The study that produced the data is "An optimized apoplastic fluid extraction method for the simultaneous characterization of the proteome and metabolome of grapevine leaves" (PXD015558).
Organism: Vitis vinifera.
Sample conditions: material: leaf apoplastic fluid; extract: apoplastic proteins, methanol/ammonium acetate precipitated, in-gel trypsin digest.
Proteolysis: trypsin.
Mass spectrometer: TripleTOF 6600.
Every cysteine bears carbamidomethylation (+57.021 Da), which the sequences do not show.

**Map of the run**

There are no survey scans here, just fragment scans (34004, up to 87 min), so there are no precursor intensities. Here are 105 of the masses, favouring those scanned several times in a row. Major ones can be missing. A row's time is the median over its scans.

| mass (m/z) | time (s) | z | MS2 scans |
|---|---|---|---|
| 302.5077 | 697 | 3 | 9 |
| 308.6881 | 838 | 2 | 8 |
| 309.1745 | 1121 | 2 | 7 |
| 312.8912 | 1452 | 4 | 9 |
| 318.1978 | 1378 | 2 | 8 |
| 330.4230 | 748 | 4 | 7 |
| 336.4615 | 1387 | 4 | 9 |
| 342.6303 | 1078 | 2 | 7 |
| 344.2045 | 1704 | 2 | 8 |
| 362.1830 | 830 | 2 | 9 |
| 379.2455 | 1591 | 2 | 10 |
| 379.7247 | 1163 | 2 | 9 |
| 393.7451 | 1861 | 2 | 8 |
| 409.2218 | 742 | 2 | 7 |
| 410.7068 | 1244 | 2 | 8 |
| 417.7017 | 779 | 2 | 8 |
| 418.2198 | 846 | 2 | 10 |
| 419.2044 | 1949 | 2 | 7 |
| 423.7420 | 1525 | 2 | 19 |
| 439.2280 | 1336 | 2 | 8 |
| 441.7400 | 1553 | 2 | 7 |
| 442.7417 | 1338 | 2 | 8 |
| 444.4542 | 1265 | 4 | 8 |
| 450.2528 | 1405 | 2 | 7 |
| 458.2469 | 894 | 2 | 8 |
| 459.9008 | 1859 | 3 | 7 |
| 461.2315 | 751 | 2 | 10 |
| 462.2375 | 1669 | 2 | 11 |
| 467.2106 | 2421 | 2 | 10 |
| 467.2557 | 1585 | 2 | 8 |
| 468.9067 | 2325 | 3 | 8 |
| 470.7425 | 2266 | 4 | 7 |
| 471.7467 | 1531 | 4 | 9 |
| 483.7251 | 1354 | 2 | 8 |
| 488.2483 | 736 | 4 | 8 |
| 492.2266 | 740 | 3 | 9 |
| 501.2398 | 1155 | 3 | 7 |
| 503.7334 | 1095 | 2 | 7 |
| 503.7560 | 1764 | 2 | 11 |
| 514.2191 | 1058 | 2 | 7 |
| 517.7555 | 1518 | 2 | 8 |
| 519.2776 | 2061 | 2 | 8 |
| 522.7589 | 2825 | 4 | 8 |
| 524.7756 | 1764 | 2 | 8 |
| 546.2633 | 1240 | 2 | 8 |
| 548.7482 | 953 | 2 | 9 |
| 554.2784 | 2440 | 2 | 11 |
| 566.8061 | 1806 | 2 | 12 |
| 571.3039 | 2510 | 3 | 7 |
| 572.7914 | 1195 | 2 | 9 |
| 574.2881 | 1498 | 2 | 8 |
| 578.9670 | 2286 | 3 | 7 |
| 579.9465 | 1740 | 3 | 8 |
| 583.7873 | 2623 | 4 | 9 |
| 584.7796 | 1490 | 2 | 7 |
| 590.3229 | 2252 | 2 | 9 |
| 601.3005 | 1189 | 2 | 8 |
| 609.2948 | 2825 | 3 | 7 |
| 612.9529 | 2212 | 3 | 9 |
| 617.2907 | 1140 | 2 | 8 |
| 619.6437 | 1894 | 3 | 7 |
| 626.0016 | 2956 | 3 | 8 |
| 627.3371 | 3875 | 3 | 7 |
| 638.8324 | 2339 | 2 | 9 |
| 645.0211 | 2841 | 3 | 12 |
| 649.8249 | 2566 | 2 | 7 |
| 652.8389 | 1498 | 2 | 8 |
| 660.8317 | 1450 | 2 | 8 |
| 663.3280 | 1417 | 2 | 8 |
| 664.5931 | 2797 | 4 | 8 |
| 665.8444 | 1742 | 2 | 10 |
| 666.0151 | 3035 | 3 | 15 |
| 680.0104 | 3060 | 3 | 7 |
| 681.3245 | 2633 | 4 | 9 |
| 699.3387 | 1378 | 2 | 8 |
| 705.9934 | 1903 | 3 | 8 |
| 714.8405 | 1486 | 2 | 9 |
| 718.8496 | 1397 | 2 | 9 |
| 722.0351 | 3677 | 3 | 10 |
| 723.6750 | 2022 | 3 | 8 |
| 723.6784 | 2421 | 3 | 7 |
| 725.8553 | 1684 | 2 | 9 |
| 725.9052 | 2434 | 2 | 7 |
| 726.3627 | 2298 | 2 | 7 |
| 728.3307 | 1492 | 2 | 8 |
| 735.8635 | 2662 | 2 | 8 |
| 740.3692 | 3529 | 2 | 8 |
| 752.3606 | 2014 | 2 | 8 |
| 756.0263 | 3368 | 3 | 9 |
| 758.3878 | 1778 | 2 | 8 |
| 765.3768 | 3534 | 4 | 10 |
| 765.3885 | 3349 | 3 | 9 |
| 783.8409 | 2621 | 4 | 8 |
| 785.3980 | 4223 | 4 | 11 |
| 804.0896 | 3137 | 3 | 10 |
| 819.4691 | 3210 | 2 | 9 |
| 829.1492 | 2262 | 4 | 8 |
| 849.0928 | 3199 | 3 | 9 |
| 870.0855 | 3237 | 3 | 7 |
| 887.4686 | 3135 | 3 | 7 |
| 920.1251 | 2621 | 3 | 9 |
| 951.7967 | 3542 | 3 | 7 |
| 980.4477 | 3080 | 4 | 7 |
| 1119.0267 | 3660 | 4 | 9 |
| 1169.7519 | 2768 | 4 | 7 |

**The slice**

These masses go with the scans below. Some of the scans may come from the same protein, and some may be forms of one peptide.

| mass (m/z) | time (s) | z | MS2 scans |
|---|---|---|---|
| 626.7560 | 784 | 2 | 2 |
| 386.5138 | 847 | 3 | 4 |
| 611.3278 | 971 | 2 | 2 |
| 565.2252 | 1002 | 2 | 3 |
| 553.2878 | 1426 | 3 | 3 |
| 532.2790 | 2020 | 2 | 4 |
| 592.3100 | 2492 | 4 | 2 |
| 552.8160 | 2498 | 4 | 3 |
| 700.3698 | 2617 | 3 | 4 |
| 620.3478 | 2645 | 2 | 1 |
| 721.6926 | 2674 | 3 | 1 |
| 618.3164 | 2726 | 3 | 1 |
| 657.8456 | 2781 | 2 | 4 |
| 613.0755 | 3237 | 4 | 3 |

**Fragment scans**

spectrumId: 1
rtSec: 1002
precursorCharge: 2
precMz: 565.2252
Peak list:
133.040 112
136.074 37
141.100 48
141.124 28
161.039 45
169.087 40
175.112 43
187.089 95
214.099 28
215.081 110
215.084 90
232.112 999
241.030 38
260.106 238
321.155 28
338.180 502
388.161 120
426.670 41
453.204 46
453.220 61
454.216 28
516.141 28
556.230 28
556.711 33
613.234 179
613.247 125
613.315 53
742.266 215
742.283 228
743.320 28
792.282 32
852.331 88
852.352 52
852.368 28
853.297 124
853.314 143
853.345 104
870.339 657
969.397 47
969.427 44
First choice: CVQECDYR
Assignment confidence: very strong
Fragment ions: 175.112 y1; 338.180 y2; 453.204 y3; 613.234 y4; 742.283 y5; 870.339 y6; 969.397 y7; 260.106 b2; 388.161 b3; 792.282 b6; 321.155 y2-NH3; 852.331 y6-H2O; 853.314 y6-NH3; 426.670 y6-H2O^2+; 133.040 a1; 232.112 a2; 556.230 prec-H2O^2+; 556.711 prec-NH3^2+; 136.074 Imm-Y

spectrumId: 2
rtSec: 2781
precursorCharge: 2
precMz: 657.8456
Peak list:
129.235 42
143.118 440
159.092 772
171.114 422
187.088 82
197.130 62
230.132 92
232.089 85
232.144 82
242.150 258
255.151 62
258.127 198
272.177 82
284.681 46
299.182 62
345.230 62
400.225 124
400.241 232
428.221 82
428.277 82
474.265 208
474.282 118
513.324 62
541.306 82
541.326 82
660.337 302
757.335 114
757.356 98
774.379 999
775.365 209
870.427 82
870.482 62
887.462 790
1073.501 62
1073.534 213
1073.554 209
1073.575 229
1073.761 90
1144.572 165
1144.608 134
First choice: GLAWLNGEEIGR
Assignment confidence: very strong
Fragment ions: 232.144 y2; 345.230 y3; 474.265 y4; 660.337 y6; 774.379 y7; 887.462 y8; 1073.534 y9; 1144.572 y10; 171.114 b2; 242.150 b3; 428.221 b4; 541.306 b5; 757.356 y7-NH3; 870.427 y8-NH3; 143.118 a2; 400.241 a4; 513.324 a5; 230.132 internal AW-CO; 258.127 internal AW; 159.092 Imm-W

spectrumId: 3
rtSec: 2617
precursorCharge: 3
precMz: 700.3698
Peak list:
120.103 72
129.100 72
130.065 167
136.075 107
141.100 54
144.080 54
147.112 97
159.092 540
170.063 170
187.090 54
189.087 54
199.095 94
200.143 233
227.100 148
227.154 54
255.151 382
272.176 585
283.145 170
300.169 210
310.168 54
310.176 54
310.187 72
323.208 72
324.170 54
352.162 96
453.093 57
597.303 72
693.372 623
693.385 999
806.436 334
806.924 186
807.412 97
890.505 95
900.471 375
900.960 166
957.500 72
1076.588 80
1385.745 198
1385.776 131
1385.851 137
First choice: WLSTPEPPKQQPLTWYK
Assignment confidence: strong
Fragment ions: 147.112 y1; 310.176 y2; 597.303 y4; 1385.745 y11; 693.385 y11^2+; 806.436 y13^2+; 900.471 y15^2+; 300.169 b2; 129.100 y1-H2O; 693.372 y5-NH3; 272.176 a2; 189.087 internal ST; 227.100 internal PE; 323.208 internal PPK; 136.075 Imm-Y; 159.092 Imm-W; 806.924 y13^2+ 13C; 807.412 y13^2+ 13C2; 900.960 y15^2+ 13C

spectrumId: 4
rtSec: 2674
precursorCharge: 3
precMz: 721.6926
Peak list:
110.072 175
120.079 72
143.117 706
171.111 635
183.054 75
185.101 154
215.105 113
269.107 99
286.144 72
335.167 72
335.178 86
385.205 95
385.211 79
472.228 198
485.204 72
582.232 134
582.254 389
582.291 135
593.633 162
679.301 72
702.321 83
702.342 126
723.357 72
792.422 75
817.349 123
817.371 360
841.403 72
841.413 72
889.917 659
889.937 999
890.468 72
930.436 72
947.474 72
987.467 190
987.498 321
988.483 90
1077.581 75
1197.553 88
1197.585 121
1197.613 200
First choice: AVVDPPSGNEPIGLDMVHMGK
Assignment confidence: very strong
Fragment ions: 335.178 y3; 472.228 y4; 286.144 y5^2+; 702.342 y6; 817.371 y7; 930.436 y8; 987.467 y9; 1197.613 y11; 841.403 y16^2+; 889.937 y17^2+; 947.474 y18^2+; 171.111 b2; 385.205 b4; 723.357 b8; 988.483 y19-NH3^2+; 143.117 a2; 215.105 internal VD; 269.107 internal HM; 582.254 internal PPSGNE; 110.072 Imm-H

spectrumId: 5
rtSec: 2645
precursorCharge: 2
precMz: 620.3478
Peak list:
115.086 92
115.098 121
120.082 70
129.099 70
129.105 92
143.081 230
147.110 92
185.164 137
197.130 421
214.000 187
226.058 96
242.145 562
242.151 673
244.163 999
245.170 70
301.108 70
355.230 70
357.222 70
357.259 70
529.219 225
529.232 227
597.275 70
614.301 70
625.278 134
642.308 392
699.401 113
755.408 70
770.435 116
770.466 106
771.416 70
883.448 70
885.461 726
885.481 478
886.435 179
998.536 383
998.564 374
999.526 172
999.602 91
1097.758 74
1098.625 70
First choice: AAVLDADNLIPK
Assignment confidence: strong
Fragment ions: 147.110 y1; 244.163 y2; 357.259 y3; 699.401 y6; 770.435 y7; 885.461 y8; 998.564 y9; 143.081 b2; 242.151 b3; 355.230 b4; 883.448 b9; 129.099 y1-H2O; 115.086 a2; 301.108 internal ADN; 245.170 y2 13C

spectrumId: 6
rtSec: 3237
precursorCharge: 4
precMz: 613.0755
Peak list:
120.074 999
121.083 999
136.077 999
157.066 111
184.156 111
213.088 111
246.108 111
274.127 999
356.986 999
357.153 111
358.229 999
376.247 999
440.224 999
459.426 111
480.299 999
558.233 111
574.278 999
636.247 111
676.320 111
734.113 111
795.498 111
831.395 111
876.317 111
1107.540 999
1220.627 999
First choice: SWFKPSGNILVIFEEKGGDPTK
Assignment confidence: weak
Fragment ions: 574.278 y6; 831.395 y8; 1107.540 y10; 1220.627 y11; 274.127 b2

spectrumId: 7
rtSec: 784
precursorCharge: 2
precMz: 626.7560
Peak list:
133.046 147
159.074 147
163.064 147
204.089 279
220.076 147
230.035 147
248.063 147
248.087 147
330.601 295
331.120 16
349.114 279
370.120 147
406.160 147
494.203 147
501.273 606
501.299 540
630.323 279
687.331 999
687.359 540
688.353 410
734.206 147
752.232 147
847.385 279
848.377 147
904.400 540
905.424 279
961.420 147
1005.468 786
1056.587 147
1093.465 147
First choice: CSTGCGEPTQR
Assignment confidence: very strong
Fragment ions: 501.273 y4; 630.323 y5; 687.331 y6; 847.385 y7; 904.400 y8; 1005.468 y9; 248.063 b2; 349.114 b3; 752.232 b7; 494.203 y9-H2O^2+; 331.120 b3-H2O; 734.206 b7-H2O; 133.046 a1; 220.076 a2; 159.074 internal TG; 848.377 y7 13C

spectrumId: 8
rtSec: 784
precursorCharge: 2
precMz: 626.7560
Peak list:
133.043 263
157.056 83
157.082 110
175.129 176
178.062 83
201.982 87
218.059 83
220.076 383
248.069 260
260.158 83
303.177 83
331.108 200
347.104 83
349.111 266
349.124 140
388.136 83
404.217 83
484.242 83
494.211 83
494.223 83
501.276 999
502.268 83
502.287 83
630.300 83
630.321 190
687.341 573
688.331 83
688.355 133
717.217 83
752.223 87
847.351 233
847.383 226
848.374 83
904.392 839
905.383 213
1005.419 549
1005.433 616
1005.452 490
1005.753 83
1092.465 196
The same precursor as scan 7 and at about the same time. Shared peaks include that scan's b2, b7, y4, y5, y6, y7 and y8.
First choice: CSTGCGEPTQR
Assignment confidence: very strong
Fragment ions: 303.177 y2; 404.217 y3; 501.276 y4; 630.321 y5; 687.341 y6; 847.383 y7; 904.392 y8; 1005.433 y9; 1092.465 y10; 248.069 b2; 349.124 b3; 752.223 b7; 484.242 y4-NH3; 494.223 y9-H2O^2+; 331.108 b3-H2O; 388.136 b4-H2O; 133.043 a1; 220.076 a2; 218.059 internal GC; 347.104 internal CGE; 502.287 y4 13C; 688.355 y6 13C; 848.374 y7 13C; 905.383 y8 13C

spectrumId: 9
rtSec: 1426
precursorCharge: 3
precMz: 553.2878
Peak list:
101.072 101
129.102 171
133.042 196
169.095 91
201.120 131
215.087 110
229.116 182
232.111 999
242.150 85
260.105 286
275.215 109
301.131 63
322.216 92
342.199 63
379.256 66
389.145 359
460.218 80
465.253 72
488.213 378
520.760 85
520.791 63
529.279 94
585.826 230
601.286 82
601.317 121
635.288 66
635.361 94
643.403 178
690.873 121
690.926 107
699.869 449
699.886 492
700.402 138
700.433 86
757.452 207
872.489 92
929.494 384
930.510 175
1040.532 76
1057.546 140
First choice: CVEVIQGDGGPGTIKK
Assignment confidence: strong
Fragment ions: 275.215 y2; 643.403 y6; 322.216 y6^2+; 700.433 y7; 757.452 y8; 872.489 y9; 929.494 y10; 465.253 y10^2+; 1057.546 y11; 529.279 y11^2+; 585.826 y12^2+; 635.361 y13^2+; 699.886 y14^2+; 260.105 b2; 389.145 b3; 488.213 b4; 601.286 b5; 129.102 y1-H2O; 342.199 y7-NH3^2+; 1040.532 y11-NH3; 520.760 y11-NH3^2+; 690.873 y14-H2O^2+; 133.042 a1; 232.111 a2; 460.218 a4; 201.120 internal VE-CO; 229.116 internal VE; 242.150 internal IQ; 101.072 Imm-Q; 930.510 y10 13C

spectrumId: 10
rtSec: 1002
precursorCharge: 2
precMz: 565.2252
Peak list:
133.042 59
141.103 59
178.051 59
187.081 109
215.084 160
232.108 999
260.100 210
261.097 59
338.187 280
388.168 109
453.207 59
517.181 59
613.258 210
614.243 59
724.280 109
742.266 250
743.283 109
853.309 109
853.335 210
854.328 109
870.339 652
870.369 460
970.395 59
Same precursor as scan 1 and at about the same time. Shared peaks include scan 1's b2, b3, y2, y3, y5 and y6.
First choice: CVQECDYR
Assignment confidence: very strong
Fragment ions: 338.187 y2; 453.207 y3; 613.258 y4; 742.266 y5; 870.339 y6; 260.100 b2; 388.168 b3; 724.280 y5-H2O; 853.309 y6-NH3; 133.042 a1; 232.108 a2

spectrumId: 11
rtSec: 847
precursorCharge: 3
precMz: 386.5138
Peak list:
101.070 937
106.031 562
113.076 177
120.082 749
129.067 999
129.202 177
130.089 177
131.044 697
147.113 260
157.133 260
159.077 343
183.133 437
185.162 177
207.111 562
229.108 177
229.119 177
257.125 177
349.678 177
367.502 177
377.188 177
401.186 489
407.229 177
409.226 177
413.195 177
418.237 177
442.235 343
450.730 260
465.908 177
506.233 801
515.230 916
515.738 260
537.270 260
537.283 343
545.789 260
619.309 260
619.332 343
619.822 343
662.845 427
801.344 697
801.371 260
First choice: GAEVCEEHVK
Assignment confidence: strong
Fragment ions: 147.113 y1; 801.344 y6; 401.186 y6^2+; 450.730 y7^2+; 515.230 y8^2+; 129.067 b2; 506.233 b9^2+; 130.089 y1-NH3; 101.070 a2; 515.738 y8^2+ 13C

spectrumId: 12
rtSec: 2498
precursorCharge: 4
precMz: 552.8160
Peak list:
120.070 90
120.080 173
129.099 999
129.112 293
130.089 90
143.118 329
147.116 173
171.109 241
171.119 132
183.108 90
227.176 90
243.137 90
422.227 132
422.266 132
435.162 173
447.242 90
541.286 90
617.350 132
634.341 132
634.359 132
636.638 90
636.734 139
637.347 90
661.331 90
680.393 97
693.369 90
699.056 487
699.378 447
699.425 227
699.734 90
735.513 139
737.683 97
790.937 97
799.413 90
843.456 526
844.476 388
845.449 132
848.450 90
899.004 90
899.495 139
First choice: IGLQGEHLLIYKPEGLNSVK
Assignment confidence: strong
Fragment ions: 147.116 y1; 447.242 y4; 617.350 y6; 843.456 y8; 422.227 y8^2+; 899.004 y16^2+; 699.056 y19^3+; 171.109 b2; 848.450 b8; 129.099 y1-H2O; 130.089 y1-NH3; 143.118 a2; 699.378 y19^3+ 13C; 899.495 y16^2+ 13C

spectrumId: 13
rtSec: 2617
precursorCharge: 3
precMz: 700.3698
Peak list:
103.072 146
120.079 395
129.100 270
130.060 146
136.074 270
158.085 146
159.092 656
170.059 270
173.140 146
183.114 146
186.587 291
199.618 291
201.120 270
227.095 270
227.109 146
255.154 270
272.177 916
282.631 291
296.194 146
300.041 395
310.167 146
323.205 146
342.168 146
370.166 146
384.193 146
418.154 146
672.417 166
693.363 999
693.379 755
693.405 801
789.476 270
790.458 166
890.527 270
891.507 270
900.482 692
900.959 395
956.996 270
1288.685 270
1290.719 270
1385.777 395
Same precursor as scan 3 and at about the same time. The peaks in common include that scan's y2, y11^2+ and y15^2+.
First choice: WLSTPEPPKQQPLTWYK
Assignment confidence: strong
Fragment ions: 310.167 y2; 1288.685 y10; 1385.777 y11; 693.379 y11^2+; 900.482 y15^2+; 956.996 y16^2+; 129.100 y1-H2O; 693.363 y5-NH3; 272.177 a2; 183.114 internal LS-H2O; 201.120 internal LS; 323.205 internal PPK; 136.074 Imm-Y; 159.092 Imm-W

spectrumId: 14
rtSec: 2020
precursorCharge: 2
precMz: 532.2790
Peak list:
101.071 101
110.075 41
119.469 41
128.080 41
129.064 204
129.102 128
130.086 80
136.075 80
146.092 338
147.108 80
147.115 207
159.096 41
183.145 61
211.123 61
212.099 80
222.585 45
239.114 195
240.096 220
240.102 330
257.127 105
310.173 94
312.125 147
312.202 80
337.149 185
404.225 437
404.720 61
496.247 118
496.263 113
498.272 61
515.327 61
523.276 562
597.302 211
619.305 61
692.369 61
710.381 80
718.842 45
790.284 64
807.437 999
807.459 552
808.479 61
Against scan 3, the neutral mass is about 1035.54 Da lighter. Shared peaks include scan 3's y1, y2 and y4.
First choice: QQPLTWYK
Assignment confidence: strong
Fragment ions: 147.115 y1; 310.173 y2; 496.263 y3; 597.302 y4; 710.381 y5; 807.437 y6; 404.225 y6^2+; 257.127 b2; 129.102 y1-H2O; 130.086 y1-NH3; 692.369 y5-H2O; 239.114 b2-H2O; 240.096 b2-NH3; 337.149 b3-NH3; 101.071 a1; 523.276 prec-H2O^2+; 498.272 internal PLTW; 136.075 Imm-Y; 404.720 y6^2+ 13C

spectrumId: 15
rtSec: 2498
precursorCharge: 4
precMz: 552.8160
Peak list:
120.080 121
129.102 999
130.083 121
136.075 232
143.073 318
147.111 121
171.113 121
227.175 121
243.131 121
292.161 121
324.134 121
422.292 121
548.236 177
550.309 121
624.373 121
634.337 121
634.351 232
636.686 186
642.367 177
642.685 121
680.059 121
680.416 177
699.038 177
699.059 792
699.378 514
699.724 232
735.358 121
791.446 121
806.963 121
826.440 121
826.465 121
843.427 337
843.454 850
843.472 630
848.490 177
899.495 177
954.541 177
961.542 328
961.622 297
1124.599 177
Same precursor as scan 12 and at about the same time. The peaks in common include scan 12's b2, y1, y8 and y19^3+.
First choice: IGLQGEHLLIYKPEGLNSVK
Assignment confidence: strong
Fragment ions: 147.111 y1; 843.454 y8; 624.373 y11^2+; 642.367 y17^3+; 680.059 y18^3+; 699.059 y19^3+; 171.113 b2; 735.358 b7; 848.490 b8; 961.542 b9; 550.309 b15^3+; 129.102 y1-H2O; 130.083 y1-NH3; 826.440 y8-NH3; 954.541 y9-NH3; 324.134 internal GEH; 136.075 Imm-Y

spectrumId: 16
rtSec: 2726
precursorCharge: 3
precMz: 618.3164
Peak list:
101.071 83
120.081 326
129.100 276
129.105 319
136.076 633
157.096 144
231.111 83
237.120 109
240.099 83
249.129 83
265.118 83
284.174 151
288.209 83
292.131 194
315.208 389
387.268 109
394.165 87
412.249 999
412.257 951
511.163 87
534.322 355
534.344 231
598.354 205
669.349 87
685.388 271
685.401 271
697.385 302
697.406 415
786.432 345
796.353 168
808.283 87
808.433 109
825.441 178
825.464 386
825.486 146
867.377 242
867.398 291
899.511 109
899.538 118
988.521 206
First choice: GVFTYEQEITSSVPPAK
Assignment confidence: strong
Fragment ions: 315.208 y3; 412.257 y4; 598.354 y6; 685.388 y7; 786.432 y8; 899.511 y9; 157.096 b2; 129.100 a2; 394.165 internal TYE; 101.071 Imm-Q; 120.081 Imm-F; 136.076 Imm-Y
Likely co-fragmented peptide: QHGLDTSGAYQYFVLR, 3+, precursor 618.98. Ions: 387.268 y3; 534.344 y4; 697.406 y5; 796.353 b8; 825.464 y6; 867.398 b9; 988.521 y7

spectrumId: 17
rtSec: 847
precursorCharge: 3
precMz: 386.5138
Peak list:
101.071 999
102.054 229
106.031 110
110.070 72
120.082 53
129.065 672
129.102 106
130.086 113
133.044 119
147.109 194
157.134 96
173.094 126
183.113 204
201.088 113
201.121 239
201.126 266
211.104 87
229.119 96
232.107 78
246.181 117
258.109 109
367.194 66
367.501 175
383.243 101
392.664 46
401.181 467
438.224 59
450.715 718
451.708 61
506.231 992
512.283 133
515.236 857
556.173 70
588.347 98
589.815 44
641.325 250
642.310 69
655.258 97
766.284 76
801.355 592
Same precursor as scan 11 and at about the same time. Shared peaks include that scan's b2, y1, y6, y6^2+ and y8^2+.
First choice: GAEVCEEHVK
Assignment confidence: very strong
Fragment ions: 147.109 y1; 246.181 y2; 383.243 y3; 512.283 y4; 641.325 y5; 801.355 y6; 401.181 y6^2+; 450.715 y7^2+; 515.236 y8^2+; 367.501 y9^3+; 129.065 b2; 258.109 b3; 129.102 y1-H2O; 130.086 y1-NH3; 392.664 y6-NH3^2+; 101.071 a2; 173.094 internal AE-CO; 201.088 internal AE; 201.121 internal EV-CO; 211.104 internal EV-H2O; 229.119 internal EV; 556.173 internal CEEH; 102.054 Imm-E; 110.070 Imm-H; 133.044 Imm-C(cam)

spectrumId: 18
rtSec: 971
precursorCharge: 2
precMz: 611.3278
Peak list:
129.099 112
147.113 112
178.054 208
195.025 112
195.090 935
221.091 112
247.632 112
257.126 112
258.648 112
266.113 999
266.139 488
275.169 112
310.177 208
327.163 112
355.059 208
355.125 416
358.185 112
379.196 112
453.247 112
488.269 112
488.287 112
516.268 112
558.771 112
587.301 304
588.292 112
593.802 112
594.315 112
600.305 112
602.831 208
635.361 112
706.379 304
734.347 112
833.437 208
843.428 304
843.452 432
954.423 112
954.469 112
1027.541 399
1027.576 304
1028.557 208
First choice: GHALHAFVNQK
Assignment confidence: very strong
Fragment ions: 147.113 y1; 275.169 y2; 488.287 y4; 635.361 y5; 706.379 y6; 843.452 y7; 1027.576 y9; 195.090 b2; 379.196 b4; 516.268 b5; 587.301 b6; 734.347 b7; 833.437 b8; 129.099 y1-H2O; 488.269 a5; 602.831 prec-NH3^2+

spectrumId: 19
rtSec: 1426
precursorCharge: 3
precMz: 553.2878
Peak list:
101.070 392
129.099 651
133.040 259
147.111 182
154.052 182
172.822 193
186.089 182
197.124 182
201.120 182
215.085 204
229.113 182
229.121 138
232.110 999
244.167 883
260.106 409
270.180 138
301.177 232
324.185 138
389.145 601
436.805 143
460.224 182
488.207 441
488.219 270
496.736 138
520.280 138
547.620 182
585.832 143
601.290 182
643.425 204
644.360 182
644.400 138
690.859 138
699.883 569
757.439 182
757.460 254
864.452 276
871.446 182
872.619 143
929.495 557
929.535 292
Same precursor as scan 9 and at about the same time. Shared peaks include that scan's b2, b3, b4, b5, y8, y10, y12^2+ and y14^2+.
First choice: CVEVIQGDGGPGTIKK
Assignment confidence: strong
Fragment ions: 147.111 y1; 643.425 y6; 757.460 y8; 929.495 y10; 585.832 y12^2+; 699.883 y14^2+; 260.106 b2; 389.145 b3; 488.219 b4; 601.290 b5; 129.099 y1-H2O; 520.280 y11-H2O^2+; 690.859 y14-H2O^2+; 133.040 a1; 232.110 a2; 460.224 a4; 547.620 prec-NH3^3+; 186.089 internal QG; 201.120 internal VE-CO; 229.121 internal VE; 101.070 Imm-Q

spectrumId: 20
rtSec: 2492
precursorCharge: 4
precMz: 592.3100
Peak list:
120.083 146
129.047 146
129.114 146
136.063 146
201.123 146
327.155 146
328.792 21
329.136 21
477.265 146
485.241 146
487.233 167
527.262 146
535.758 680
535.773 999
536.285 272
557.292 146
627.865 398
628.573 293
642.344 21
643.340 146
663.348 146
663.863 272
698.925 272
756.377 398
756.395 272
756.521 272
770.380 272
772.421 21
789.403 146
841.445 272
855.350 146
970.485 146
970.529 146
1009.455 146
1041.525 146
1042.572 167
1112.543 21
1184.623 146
First choice: SIFHSALVDAAALPTTDGRNPGR
Assignment confidence: strong
Fragment ions: 487.233 y9^2+; 535.773 y10^2+; 663.348 y13^2+; 756.377 y15^2+; 201.123 b2; 485.241 b4; 643.340 b6; 756.395 b7; 970.485 b9; 1041.525 b10; 1112.543 b11; 527.262 y10-NH3^2+; 789.403 b16-H2O^2+; 120.083 Imm-F; 129.114 Imm-R

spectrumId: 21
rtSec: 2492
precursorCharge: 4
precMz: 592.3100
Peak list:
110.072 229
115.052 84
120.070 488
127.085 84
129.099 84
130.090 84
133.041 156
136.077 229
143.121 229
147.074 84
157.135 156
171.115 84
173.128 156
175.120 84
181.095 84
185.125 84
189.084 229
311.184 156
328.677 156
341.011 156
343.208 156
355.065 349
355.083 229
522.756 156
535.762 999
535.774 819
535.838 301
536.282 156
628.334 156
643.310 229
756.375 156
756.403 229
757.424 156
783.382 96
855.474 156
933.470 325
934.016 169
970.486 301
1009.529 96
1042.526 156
The same precursor as scan 20 and at about the same time. Shared peaks include that scan's b7, b9, y10^2+ and y15^2+.
First choice: SIFHSALVDAAALPTTDGRNPGR
Assignment confidence: strong
Fragment ions: 175.120 y1; 328.677 y6^2+; 535.774 y10^2+; 756.375 y15^2+; 643.310 b6; 756.403 b7; 855.474 b8; 970.486 b9; 311.184 y3-H2O; 173.128 a2; 110.072 Imm-H; 536.282 y10^2+ 13C

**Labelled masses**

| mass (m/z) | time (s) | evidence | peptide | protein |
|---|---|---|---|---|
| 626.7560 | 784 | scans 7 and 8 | CSTGCGEPTQR | Beta-galactosidase (D7SWF1) |
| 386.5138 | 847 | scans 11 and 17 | GAEVCEEHVK | Major allergen Pru av 1 (A0A438DX05) |
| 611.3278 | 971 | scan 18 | GHALHAFVNQK | Beta-galactosidase (D7SWF1) |
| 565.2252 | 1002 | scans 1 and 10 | CVQECDYR | Beta-galactosidase (D7SWF1) |
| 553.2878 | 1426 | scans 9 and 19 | CVEVIQGDGGPGTIKK | Major allergen Pru av 1 (A0A438DX05) |
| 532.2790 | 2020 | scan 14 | QQPLTWYK | Beta-galactosidase (D7SWF1) |
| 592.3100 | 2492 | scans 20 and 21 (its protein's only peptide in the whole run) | SIFHSALVDAAALPTTDGRNPGR | Peptidase A1 domain-containing protein (A0ABY9C5A0) (rests on one peptide) |
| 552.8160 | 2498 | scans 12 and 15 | IGLQGEHLLIYKPEGLNSVK | Beta-galactosidase (D7SWF1) |
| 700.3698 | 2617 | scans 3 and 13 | WLSTPEPPKQQPLTWYK | Beta-galactosidase (D7SWF1) |
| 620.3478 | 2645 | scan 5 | AAVLDADNLIPK | Major allergen Pru av 1 (A0A438DX05) |
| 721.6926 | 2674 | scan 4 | AVVDPPSGNEPIGLDMVHMGK | Beta-galactosidase (D7SWF1) |
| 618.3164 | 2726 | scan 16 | GVFTYEQEITSSVPPAK | Major allergen Pru av 1 (A0A438DX05) |
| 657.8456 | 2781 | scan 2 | GLAWLNGEEIGR | Beta-galactosidase (D7SWF1) |
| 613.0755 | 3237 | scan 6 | SWFKPSGNILVIFEEKGGDPTK (uncertain) | Beta-galactosidase (D7SWF1), if the peptide is right |

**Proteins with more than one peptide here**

- Scans 1, 2, 3, 4, 7, 8, 10, 12, 13, 14, 15 and 18: 8 peptides of Beta-galactosidase (VIT_07s0031g02480, D7SWF1). These scans cover residues 506-516, 592-661, 673-680 and 688-698 of its 847 residues. Scan 6 may belong here too.
- Scans 5, 9, 11, 16, 17 and 19: 4 peptides of Major allergen Pru av 1 (PRUA1_10, A0A438DX05). These scans cover residues 2-18, 22-33, 41-56 and 125-134 of its 158 residues.